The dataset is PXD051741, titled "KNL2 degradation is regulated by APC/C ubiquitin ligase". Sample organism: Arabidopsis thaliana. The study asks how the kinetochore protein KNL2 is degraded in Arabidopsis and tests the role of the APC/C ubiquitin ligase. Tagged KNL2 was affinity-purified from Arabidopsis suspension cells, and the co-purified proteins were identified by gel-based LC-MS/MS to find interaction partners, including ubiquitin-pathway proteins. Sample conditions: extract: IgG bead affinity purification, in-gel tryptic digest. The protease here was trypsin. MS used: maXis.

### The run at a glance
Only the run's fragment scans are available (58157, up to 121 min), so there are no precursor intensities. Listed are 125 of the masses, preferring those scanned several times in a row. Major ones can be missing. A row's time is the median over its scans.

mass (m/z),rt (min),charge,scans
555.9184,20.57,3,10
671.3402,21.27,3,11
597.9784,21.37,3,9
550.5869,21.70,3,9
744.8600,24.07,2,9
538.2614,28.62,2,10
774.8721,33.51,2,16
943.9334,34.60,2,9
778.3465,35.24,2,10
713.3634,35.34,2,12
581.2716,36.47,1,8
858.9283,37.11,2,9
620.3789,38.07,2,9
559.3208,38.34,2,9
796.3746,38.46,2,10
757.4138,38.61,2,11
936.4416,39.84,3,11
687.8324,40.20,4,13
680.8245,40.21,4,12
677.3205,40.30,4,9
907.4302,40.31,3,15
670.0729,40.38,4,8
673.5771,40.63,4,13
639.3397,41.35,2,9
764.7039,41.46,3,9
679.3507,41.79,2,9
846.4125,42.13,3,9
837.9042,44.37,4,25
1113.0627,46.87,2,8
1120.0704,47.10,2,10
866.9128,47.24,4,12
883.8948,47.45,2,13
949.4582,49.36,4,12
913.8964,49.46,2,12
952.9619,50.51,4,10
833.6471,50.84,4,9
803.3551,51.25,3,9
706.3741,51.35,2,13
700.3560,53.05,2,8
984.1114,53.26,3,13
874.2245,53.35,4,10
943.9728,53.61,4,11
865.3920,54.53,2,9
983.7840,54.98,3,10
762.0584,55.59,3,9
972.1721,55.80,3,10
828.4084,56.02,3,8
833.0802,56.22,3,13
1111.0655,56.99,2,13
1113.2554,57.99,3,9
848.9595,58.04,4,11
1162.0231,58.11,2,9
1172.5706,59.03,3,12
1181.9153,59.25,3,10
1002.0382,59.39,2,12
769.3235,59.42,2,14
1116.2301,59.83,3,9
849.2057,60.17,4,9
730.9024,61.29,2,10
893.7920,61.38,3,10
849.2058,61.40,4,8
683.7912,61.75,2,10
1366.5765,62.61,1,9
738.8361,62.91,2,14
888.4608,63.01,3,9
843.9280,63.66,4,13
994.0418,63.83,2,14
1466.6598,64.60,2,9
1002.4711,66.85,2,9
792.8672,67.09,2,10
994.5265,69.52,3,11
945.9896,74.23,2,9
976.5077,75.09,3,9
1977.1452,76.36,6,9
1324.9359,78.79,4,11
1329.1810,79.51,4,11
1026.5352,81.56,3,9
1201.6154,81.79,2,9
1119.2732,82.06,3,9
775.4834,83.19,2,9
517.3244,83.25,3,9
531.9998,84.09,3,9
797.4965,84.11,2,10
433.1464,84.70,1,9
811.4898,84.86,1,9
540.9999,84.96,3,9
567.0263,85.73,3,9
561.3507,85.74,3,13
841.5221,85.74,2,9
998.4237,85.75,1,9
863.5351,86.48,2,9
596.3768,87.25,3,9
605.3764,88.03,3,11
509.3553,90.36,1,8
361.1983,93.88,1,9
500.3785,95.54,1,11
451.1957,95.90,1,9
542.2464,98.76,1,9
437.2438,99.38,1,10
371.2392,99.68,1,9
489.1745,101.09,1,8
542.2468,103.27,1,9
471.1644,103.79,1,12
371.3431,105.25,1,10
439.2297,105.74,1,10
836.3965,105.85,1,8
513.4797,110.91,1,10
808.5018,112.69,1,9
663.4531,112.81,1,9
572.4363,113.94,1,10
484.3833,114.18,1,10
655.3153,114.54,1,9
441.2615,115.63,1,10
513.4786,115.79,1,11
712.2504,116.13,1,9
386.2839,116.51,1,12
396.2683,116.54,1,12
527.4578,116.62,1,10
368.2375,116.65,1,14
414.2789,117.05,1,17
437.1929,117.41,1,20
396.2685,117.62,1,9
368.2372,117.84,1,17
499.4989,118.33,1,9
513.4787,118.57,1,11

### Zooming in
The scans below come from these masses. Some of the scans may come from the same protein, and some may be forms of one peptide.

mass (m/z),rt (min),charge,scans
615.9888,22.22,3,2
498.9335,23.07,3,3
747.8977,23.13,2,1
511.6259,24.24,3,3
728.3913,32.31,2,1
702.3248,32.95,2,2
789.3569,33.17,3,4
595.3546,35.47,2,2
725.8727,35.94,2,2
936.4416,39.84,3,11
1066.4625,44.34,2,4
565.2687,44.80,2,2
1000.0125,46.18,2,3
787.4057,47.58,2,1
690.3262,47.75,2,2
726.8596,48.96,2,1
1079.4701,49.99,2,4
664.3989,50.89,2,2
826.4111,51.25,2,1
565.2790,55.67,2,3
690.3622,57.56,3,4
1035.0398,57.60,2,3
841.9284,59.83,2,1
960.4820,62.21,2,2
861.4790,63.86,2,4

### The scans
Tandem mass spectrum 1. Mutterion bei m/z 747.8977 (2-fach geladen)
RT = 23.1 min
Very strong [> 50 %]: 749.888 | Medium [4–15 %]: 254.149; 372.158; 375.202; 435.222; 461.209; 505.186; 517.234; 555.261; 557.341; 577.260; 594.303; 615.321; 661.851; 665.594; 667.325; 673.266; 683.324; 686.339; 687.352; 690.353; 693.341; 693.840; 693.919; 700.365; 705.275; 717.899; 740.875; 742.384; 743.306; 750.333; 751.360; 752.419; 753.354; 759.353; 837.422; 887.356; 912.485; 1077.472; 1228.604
Rank 1: TKVELSHPDAELR
Confidence: 60%
From: Ubiquitin C-terminal hydrolase 12 (UBP12, Q9FPT1), if the peptide is right
Interpreted peaks: 683.32 = y6-17, 700.37 = y6, 837.42 = y7

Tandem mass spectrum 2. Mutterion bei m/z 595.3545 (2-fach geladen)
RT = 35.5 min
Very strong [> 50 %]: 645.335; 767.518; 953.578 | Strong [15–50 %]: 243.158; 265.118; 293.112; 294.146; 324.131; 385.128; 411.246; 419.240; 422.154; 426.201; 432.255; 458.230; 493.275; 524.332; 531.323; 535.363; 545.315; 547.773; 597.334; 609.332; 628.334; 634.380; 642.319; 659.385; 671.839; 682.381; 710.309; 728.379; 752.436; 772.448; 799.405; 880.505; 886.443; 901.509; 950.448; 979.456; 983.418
Rank 1: VHGEPLLGVIR
Confidence: 60%
From: Brefeldin A-inhibited guanine nucleotide-exchange protein 5 (BIG5, F4IXW2), if the peptide is right
Interpreted peaks: 767.52 = y7, 953.58 = y9

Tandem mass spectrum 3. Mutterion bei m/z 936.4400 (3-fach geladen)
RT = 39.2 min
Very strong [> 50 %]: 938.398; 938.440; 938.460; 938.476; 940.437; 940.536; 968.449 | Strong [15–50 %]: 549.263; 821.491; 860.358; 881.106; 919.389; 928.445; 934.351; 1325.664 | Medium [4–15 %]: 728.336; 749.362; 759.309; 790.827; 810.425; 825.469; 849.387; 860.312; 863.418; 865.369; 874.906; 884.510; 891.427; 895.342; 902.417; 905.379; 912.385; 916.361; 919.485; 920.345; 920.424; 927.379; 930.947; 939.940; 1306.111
Rank 1: no reliable match

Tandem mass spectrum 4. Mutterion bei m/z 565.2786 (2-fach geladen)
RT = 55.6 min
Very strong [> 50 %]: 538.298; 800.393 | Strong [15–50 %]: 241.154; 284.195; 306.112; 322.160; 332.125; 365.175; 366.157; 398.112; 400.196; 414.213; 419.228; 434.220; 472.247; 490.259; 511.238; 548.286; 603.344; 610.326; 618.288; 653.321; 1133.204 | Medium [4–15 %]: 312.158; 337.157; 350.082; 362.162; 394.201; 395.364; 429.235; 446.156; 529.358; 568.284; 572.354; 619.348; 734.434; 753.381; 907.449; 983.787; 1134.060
Rank 1: DTIFDSLYR
Confidence: 90%
From: Nuclear pore complex protein NUP133 (NUP133, F4IGA5)
Interpreted peaks: 312.16 = b3-18, 538.30 = y4, 653.32 = y5, 800.39 = y6

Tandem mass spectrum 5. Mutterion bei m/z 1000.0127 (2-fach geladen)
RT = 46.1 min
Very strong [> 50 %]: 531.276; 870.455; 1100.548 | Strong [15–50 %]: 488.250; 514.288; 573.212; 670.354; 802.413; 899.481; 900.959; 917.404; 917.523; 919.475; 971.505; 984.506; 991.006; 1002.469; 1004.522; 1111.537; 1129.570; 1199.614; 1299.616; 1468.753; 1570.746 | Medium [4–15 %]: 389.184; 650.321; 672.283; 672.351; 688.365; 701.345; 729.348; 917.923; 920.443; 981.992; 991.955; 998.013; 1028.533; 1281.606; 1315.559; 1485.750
Rank 1: VVDLSGTQVETPELPADTK
Confidence: 90%
From: NB-ARC domain-containing protein (AN1_LOCUS24778, A0A654G8A1)
Interpreted peaks: 514.29 = b5, 531.28 = y5, 672.35 = b7, 870.46 = y8, 899.48 = b9, 900.96 = y17^2, 971.51 = y9, 991.01 = parent-18^2, 1028.53 = b10, 1100.55 = y10, 1129.57 = b11, 1199.61 = y11, 1468.75 = b14, 1485.75 = y14

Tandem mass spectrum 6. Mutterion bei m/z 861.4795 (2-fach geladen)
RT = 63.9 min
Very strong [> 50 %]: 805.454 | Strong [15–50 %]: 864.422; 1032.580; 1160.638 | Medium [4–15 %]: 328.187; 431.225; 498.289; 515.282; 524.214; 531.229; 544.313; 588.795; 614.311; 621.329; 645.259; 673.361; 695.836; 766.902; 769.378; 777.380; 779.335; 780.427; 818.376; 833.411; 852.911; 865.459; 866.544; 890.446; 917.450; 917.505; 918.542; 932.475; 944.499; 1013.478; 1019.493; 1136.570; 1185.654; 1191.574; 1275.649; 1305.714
Rank 1: FLSTLQNIPSVSLFR
Confidence: 90%
From: DNA polymerase V family (MSJ1.26, Q9FGF4)
Interpreted peaks: 431.23 = b4-18, 544.31 = b5-18, 805.45 = y7, 917.51 = b8, 918.54 = y8, 1032.58 = y9, 1160.64 = y10

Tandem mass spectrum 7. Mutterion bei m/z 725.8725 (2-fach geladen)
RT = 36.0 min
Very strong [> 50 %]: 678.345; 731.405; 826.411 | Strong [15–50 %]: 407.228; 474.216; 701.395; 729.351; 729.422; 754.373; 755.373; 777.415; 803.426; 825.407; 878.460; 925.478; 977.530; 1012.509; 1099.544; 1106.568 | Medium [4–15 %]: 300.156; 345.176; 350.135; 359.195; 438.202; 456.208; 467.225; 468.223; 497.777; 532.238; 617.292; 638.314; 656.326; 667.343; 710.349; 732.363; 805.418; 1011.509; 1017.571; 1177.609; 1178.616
Rank 1: SSVAEVTVPSSPYK
Confidence: 99%
From: Brefeldin A-inhibited guanine nucleotide-exchange protein 5 (BIG5, F4IXW2)
Interpreted peaks: 300.16 = internal-VAE, 345.18 = b4, 407.23 = y3, 456.21 = b5-18, 474.22 = b5, 532.24 = internal-PSSPY, 656.33 = b7-18, 678.35 = y6, 777.42 = y7, 878.46 = y8, 977.53 = y9, 1106.57 = y10, 1177.61 = y11, 1178.62 = y11+i

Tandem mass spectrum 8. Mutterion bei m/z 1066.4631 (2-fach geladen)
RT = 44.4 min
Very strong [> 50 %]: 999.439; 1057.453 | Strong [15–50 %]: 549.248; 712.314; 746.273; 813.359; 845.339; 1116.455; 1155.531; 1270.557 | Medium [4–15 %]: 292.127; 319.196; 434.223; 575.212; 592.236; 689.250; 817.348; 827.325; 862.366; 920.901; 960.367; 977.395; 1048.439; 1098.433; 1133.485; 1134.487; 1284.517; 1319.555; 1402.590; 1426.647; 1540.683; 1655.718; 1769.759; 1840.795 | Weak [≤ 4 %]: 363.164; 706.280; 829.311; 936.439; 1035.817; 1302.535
Rank 1: QYANDNGVDGVWTYDDATK
Confidence: 99%
From: Immunoglobulin G-binding protein G (spg, P06654, Streptococcus sp.), a common contaminant
Interpreted peaks: 292.13 = b2, 319.20 = y3, 363.16 = b3, 434.22 = y4, 549.25 = y5, 575.21 = b5-17, 592.24 = b5, 689.25 = b6-17, 706.28 = b6, 712.31 = y6, 746.27 = b7-17, 813.36 = y7, 845.34 = b8-17, 862.37 = b8, 920.90 = y17^2, 960.37 = b9-17, 977.40 = b9, 999.44 = y8, 1057.45 = parent-18^2, 1116.46 = b11-17, 1133.49 = b11, 1134.49 = b11+i, 1155.53 = y10, 1270.56 = y11, 1302.54 = b12-17, 1319.56 = b12, 1402.59 = b13-18, 1426.65 = y13, 1540.68 = y14, 1655.72 = y15, 1769.76 = y16, 1840.80 = y17

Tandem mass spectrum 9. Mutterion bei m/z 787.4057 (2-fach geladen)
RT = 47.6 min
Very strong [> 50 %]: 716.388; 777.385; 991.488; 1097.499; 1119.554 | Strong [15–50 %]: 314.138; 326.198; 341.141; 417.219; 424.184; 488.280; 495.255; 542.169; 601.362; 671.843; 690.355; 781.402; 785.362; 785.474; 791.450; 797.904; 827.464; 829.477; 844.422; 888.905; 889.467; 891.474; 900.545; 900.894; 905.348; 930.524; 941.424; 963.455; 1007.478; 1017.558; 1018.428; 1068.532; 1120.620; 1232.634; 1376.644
Rank 1: NVQLGAFQDALQNR
Confidence: 90%
From: Protein OBERON 4 (OBE4, Q84TI3)
Interpreted peaks: 417.22 = y3, 495.26 = b5-17, 671.84 = y12-18^2, 844.42 = y7, 991.49 = y8, 1119.55 = y10, 1232.63 = y11

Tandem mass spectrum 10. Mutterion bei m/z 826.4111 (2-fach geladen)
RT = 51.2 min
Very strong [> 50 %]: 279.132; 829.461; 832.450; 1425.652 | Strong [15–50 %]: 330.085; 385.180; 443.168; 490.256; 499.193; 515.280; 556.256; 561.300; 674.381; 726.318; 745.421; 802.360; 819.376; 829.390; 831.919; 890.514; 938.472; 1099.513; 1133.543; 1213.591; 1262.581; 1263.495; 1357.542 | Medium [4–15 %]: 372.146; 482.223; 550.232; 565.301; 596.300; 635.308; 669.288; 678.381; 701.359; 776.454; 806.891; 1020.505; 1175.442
Rank 1: ILYEDGESALASLDR
Confidence: 99%
From: DNA-directed RNA polymerase I subunit 1 (NRPA1, Q9SVY0)
Interpreted peaks: 490.26 = y4, 561.30 = y5, 674.38 = y6, 745.42 = y7, 802.36 = b7-18, 832.45 = y8, 1133.54 = y11, 1262.58 = y12, 1425.65 = y13

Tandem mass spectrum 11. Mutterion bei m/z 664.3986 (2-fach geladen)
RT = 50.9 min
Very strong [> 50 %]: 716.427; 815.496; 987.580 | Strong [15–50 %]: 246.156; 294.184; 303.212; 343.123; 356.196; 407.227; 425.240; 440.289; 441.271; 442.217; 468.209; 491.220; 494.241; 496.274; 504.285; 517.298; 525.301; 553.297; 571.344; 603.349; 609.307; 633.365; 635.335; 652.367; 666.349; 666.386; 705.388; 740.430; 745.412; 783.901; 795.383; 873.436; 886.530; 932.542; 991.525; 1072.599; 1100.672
Rank 1: QVITAVLNQITK
Confidence: 99%
From: DNA-directed RNA polymerase I subunit 1 (NRPA1, Q9SVY0)
Interpreted peaks: 425.24 = b4-17, 496.27 = b5-17, 603.35 = y5, 716.43 = y6, 815.50 = y7, 886.53 = y8, 987.58 = y9, 1100.67 = y10

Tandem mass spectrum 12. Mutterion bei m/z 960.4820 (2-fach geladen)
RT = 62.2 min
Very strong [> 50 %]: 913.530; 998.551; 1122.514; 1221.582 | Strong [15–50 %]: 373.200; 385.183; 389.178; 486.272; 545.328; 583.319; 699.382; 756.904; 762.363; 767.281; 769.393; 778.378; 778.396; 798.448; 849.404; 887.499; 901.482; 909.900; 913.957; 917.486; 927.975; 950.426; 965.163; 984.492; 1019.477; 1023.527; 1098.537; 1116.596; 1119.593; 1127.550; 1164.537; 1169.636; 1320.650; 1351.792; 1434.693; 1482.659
Rank 1: SWLVNVVSWDTSAGAATR
Confidence: 90%
From: Nuclear pore complex protein NUP133 (NUP133, F4IGA5)
Interpreted peaks: 486.27 = b4, 699.38 = b6, 798.45 = b7, 849.40 = y9, 1122.51 = y11, 1221.58 = y12, 1320.65 = y13, 1434.69 = y14

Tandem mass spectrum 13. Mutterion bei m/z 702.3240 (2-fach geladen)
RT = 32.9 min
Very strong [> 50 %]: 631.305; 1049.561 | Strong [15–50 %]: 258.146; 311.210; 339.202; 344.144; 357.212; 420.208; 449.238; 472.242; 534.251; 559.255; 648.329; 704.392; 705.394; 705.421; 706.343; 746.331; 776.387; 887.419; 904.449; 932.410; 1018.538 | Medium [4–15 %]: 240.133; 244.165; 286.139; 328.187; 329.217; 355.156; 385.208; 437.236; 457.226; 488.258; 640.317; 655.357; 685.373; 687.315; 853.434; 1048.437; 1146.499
Rank 1: VGTVDWDPNSGEK
Confidence: 99%
From: ARF guanine-nucleotide exchange factor GNL1 (GNL1, Q9FLY5)
Interpreted peaks: 240.13 = b3-18, 258.15 = b3, 329.22 = a4, 339.20 = b4-18, 357.21 = b4, 420.21 = y4, 472.24 = b5, 534.25 = y5, 631.31 = y6, 746.33 = y7, 932.41 = y8, 1146.50 = y10
Looks chimeric with: GLDVIQQAQSGTGK, charge 2, m/z 701.37; its peaks: 286.14 = b3, 385.21 = b4, 449.24 = y5, 648.33 = y7, 776.39 = y8, 904.45 = y9

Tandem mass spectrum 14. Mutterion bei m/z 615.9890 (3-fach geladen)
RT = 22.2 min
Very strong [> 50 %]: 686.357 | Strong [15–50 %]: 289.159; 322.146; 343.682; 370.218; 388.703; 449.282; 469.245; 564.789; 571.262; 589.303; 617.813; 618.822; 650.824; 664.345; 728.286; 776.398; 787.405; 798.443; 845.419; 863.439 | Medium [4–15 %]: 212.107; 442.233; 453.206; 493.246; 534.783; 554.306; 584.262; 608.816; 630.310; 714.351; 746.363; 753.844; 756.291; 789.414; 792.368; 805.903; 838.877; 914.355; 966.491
Rank 1: NRVPPPDSPVTPATQNR
Confidence: 90%
From: Nuclear pore complex protein NUP133 (NUP133, F4IGA5)
Interpreted peaks: 289.16 = y2, 343.68 = y6^2, 370.22 = b3, 388.70 = b7^2, 589.30 = y5, 686.36 = y6, 776.40 = b7, 787.41 = y7, 845.42 = b8-18, 863.44 = b8, 966.49 = y9-17

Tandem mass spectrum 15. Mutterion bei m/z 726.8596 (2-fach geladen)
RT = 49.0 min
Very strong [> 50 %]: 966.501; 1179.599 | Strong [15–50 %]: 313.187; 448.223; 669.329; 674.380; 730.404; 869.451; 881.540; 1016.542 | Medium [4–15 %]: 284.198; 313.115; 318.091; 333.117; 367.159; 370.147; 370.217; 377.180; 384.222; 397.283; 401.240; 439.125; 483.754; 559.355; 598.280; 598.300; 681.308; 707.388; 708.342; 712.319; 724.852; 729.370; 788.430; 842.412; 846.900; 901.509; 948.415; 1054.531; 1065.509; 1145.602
Rank 1: IC[Carbamidomethyl]YDLNDTGLLR
Confidence: 99%
From: Nuclear pore complex protein NUP133 (NUP133, F4IGA5)
Interpreted peaks: 284.20 = internal-GLL, 439.13 = internal-C[Carbamidomethyl]YD, 559.36 = y5, 674.38 = y6, 788.43 = y7, 901.51 = y8, 1016.54 = y9, 1179.60 = y10

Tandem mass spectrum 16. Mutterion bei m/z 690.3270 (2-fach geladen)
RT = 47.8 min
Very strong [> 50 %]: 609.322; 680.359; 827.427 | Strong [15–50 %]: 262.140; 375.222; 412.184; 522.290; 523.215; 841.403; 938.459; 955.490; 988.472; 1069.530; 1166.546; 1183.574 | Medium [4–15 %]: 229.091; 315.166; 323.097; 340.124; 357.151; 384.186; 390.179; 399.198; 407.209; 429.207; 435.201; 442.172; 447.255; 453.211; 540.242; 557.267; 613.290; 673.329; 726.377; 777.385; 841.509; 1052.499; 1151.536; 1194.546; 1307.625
Rank 1: DIYFDLVDHDK
Confidence: 90%
From: Ubiquitin C-terminal hydrolase 12 (UBP12, Q9FPT1)
Interpreted peaks: 262.14 = y2, 399.20 = y3, 613.29 = y5, 726.38 = y6, 841.40 = y7, 988.47 = y8, 1151.54 = y9

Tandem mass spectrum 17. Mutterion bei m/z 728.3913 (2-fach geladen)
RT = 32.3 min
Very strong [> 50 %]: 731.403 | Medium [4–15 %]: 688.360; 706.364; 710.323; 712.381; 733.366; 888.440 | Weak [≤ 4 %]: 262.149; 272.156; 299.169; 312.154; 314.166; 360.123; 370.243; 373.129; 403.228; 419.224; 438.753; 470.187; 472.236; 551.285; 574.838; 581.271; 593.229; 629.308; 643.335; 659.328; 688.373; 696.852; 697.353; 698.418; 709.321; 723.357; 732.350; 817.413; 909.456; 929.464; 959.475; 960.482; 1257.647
Rank 1: VVANLAAEEANQVK
Confidence: 90%
From: Kinesin-like protein KIN-UC (KINUC, Q9SV36)
Interpreted peaks: 688.36 = y6, 817.41 = y7, 888.44 = y8, 959.48 = y9, 1257.65 = y12

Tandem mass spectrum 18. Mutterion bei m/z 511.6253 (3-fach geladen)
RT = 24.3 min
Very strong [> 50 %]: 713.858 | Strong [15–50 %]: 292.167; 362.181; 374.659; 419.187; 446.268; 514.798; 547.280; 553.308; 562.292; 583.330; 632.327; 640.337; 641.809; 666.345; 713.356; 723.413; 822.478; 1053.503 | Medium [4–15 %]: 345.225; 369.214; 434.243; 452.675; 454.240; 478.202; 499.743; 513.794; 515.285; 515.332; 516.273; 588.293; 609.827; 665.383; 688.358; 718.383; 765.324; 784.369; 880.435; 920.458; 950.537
Rank 1: RPAEVLGQVHVATR
Confidence: 45%
Other contenders: RPAEVIGQVHVATR 45%
The sequence fits with Ile and with Leu.
From: BEACH domain-containing protein C2 (BCHC2, F4IG73)
Interpreted peaks, assuming the first: 292.17 = y5^2, 434.24 = y8^2, 446.27 = y4, 454.24 = b4, 553.31 = b5, 583.33 = y5, 723.41 = b7, 950.54 = b9

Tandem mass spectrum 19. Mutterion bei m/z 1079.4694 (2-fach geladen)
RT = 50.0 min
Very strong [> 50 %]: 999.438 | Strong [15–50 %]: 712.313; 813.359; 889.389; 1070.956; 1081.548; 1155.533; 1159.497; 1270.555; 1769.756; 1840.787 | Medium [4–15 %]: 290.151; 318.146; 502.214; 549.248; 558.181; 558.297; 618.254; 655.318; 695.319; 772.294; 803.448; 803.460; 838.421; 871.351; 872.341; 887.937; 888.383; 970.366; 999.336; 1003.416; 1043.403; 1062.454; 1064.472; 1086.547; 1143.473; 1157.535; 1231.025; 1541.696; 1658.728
Relative to scan 8, the neutral mass is about 26.01 Da heavier. Shared peaks include that scan's y5, y6, y7, y8, y10, y11, y16 and y17. Shifted by that mass: scan 8's b2 to 318.15, b5 to 618.25, b8 to 888.38, b9 to 1003.42, b11 to 1159.50.
Rank 1: [Delta:H(2)C(2)]-QYANDNGVDGVWTYDDATK
Confidence: 85%
From: Immunoglobulin G-binding protein G (spg, P06654, Streptococcus sp.), a common contaminant
Interpreted peaks: 290.15 = a2, 318.15 = b2, 549.25 = y5, 618.25 = b5, 712.31 = y6, 772.29 = b7-17, 813.36 = y7, 871.35 = b8-17, 888.38 = b8, 999.44 = y8, 1003.42 = b9, 1043.40 = b10-17, 1070.96 = parent-17^2, 1155.53 = y10, 1159.50 = b11, 1270.56 = y11, 1769.76 = y16, 1840.79 = y17

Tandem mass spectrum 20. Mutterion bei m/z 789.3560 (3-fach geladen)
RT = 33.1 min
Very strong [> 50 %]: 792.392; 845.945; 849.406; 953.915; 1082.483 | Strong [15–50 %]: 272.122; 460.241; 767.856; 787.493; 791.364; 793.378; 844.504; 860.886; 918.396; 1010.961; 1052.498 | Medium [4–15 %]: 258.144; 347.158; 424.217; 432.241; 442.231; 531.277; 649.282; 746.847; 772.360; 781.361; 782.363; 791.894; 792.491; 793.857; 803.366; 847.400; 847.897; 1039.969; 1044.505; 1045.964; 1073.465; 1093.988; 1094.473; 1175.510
Rank 1: TTSGLADDASNSEDRLEGAAEEK
Confidence: 90%
From: Brefeldin A-inhibited guanine nucleotide-exchange protein 5 (BIG5, F4IXW2)
Interpreted peaks: 258.14 = y2-18, 272.12 = b3-18, 347.16 = b4, 442.23 = b5-18, 460.24 = b5, 531.28 = b6, 767.86 = y14^2, 803.37 = y15^2, 860.89 = y16^2, 918.40 = y17^2, 953.92 = y18^2, 1045.96 = b21^2, 1073.47 = y21-18^2, 1082.48 = y21^2

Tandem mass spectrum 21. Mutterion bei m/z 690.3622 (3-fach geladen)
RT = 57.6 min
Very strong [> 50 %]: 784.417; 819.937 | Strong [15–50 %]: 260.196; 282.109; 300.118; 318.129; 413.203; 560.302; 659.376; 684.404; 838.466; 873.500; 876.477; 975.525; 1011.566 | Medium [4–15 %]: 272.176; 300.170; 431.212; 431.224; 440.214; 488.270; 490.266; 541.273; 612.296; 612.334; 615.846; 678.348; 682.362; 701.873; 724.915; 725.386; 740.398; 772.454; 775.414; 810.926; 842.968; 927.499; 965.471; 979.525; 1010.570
Rank 1: DTTLASVEELHTLVGGADIK
Confidence: 90%
From: Brefeldin A-inhibited guanine nucleotide-exchange protein 5 (BIG5, F4IXW2)
Interpreted peaks: 260.20 = y2, 300.12 = b3-18, 318.13 = b3, 413.20 = b4-18, 431.21 = b4, 560.30 = y6, 659.38 = y7, 682.36 = y13-18^2, 772.45 = y8, 775.41 = y15-18^2, 784.42 = y15^2, 810.93 = y16-18^2, 819.94 = y16^2, 873.50 = y9, 876.48 = y17^2

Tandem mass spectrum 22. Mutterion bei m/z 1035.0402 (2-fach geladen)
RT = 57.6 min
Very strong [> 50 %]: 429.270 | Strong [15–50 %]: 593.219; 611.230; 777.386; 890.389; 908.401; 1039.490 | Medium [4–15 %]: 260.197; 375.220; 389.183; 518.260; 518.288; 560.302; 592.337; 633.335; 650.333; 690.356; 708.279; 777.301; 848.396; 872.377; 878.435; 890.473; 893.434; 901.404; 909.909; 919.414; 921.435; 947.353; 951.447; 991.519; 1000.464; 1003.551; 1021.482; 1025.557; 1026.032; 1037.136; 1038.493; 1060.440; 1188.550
Rank 1: DTTLASVEELHTLVGGADIK
Confidence: 60%
From: Brefeldin A-inhibited guanine nucleotide-exchange protein 5 (BIG5, F4IXW2), if the peptide is right
Interpreted peaks: 260.20 = y2, 375.22 = y3, 560.30 = y6, 1026.03 = parent-18^2

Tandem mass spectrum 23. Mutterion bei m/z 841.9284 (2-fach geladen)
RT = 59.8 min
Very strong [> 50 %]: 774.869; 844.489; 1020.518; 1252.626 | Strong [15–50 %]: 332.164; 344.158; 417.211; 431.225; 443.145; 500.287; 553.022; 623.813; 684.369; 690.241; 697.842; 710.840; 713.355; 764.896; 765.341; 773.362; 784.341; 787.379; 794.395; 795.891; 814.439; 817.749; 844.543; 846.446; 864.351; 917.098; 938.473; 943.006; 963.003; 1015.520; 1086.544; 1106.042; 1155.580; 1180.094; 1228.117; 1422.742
Rank 1: YPAVPSFLEYVQNR
Confidence: 90%
From: Ubiquitin C-terminal hydrolase 12 (UBP12, Q9FPT1)
Interpreted peaks: 332.16 = b3, 431.23 = b4, 1155.58 = y9, 1252.63 = y10, 1422.74 = y12

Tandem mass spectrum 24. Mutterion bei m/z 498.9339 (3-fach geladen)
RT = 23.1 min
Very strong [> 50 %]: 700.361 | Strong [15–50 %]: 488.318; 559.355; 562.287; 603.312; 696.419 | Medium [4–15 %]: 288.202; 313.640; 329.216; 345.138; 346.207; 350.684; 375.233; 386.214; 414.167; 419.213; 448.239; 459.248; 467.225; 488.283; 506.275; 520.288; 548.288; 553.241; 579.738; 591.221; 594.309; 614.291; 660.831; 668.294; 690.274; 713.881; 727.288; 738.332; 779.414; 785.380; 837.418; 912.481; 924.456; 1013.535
Rank 1: TKVELSHPDAELR
Confidence: 99%
From: Ubiquitin C-terminal hydrolase 12 (UBP12, Q9FPT1)
Interpreted peaks: 288.20 = y2, 329.22 = b3, 350.68 = y6^2, 419.21 = y7^2, 467.23 = internal-ELSH, 488.28 = y4, 603.31 = y5, 660.83 = b12^2, 700.36 = y6, 837.42 = y7, 924.46 = y8

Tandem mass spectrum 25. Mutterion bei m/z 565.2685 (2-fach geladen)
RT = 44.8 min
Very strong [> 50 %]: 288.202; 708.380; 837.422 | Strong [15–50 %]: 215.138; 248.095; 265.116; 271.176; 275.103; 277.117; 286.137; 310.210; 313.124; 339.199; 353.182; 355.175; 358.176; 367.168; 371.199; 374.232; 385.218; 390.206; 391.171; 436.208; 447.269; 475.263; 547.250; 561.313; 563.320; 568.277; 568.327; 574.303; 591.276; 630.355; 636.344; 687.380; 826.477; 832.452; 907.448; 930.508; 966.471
Rank 1: YEEFWTVR
Confidence: 99%
From: ARF guanine-nucleotide exchange factor GNL1 (GNL1, Q9FLY5)
Interpreted peaks: 265.12 = a2, 275.10 = b2-18, 561.31 = y4, 708.38 = y5, 837.42 = y6, 966.47 = y7

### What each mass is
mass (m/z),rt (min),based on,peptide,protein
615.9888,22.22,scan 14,NRVPPPDSPVTPATQNR,NUP133
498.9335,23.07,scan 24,TKVELSHPDAELR,UBP12
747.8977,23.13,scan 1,TKVELSHPDAELR (uncertain),"UBP12, if the peptide is right"
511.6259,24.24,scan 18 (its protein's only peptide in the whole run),RPAEVLGQVHVATR (I or L uncertain),BCHC2 (rests on one peptide)
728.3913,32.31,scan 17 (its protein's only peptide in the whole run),VVANLAAEEANQVK,KINUC (rests on one peptide)
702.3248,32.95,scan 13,VGTVDWDPNSGEK,GNL1
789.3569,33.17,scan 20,TTSGLADDASNSEDRLEGAAEEK,BIG5
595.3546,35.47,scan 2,VHGEPLLGVIR (uncertain),"BIG5, if the peptide is right"
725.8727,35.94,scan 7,SSVAEVTVPSSPYK,BIG5
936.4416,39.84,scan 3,unlabelled,-
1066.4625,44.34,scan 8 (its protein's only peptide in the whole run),QYANDNGVDGVWTYDDATK,"spg of Streptococcus sp., a contaminant (rests on one peptide)"
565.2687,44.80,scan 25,YEEFWTVR,GNL1
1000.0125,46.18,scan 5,VVDLSGTQVETPELPADTK,NB-ARC domain-containing protein (A0A654G8A1)
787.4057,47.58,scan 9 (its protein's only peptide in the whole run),NVQLGAFQDALQNR,OBE4 (rests on one peptide)
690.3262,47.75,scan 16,DIYFDLVDHDK,UBP12
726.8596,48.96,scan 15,IC[Carbamidomethyl]YDLNDTGLLR,NUP133
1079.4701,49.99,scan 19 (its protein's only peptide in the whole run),[Delta:H(2)C(2)]-QYANDNGVDGVWTYDDATK,"spg of Streptococcus sp., a contaminant (rests on one peptide)"
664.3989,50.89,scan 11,QVITAVLNQITK,NRPA1
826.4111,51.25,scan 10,ILYEDGESALASLDR,NRPA1
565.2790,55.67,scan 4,DTIFDSLYR,NUP133
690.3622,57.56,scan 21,DTTLASVEELHTLVGGADIK,BIG5
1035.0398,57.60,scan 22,DTTLASVEELHTLVGGADIK (uncertain),"BIG5, if the peptide is right"
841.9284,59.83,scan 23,YPAVPSFLEYVQNR,UBP12
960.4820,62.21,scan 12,SWLVNVVSWDTSAGAATR,NUP133
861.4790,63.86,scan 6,FLSTLQNIPSVSLFR,MSJ1.26

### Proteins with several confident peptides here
- Scans 4, 12, 14 and 15: 4 peptides of Nuclear pore complex protein NUP133 (NUP133, F4IGA5). These scans cover residues 21-37, 159-176, 905-913 and 961-972 of its 1285 residues.
- Scans 7, 20 and 21: 3 peptides of Brefeldin A-inhibited guanine nucleotide-exchange protein 5 (BIG5, F4IXW2). These scans cover residues 285-304, 1504-1517 and 1624-1646 of its 1739 residues. Scans 2 and 22 may belong here too.
- Scans 10 and 11: 2 peptides of DNA-directed RNA polymerase I subunit 1 (NRPA1, Q9SVY0). These scans cover residues 719-730 and 892-906 of its 1670 residues.
- Scans 13 and 25: 2 peptides of ARF guanine-nucleotide exchange factor GNL1 (GNL1, Q9FLY5). These scans cover residues 242-254 and 534-541 of its 1443 residues.
- Scans 16, 23 and 24: 3 peptides of Ubiquitin C-terminal hydrolase 12 (UBP12, Q9FPT1). These scans cover residues 585-595, 788-801 and 937-949 of its 1116 residues. Scan 1 may belong here too.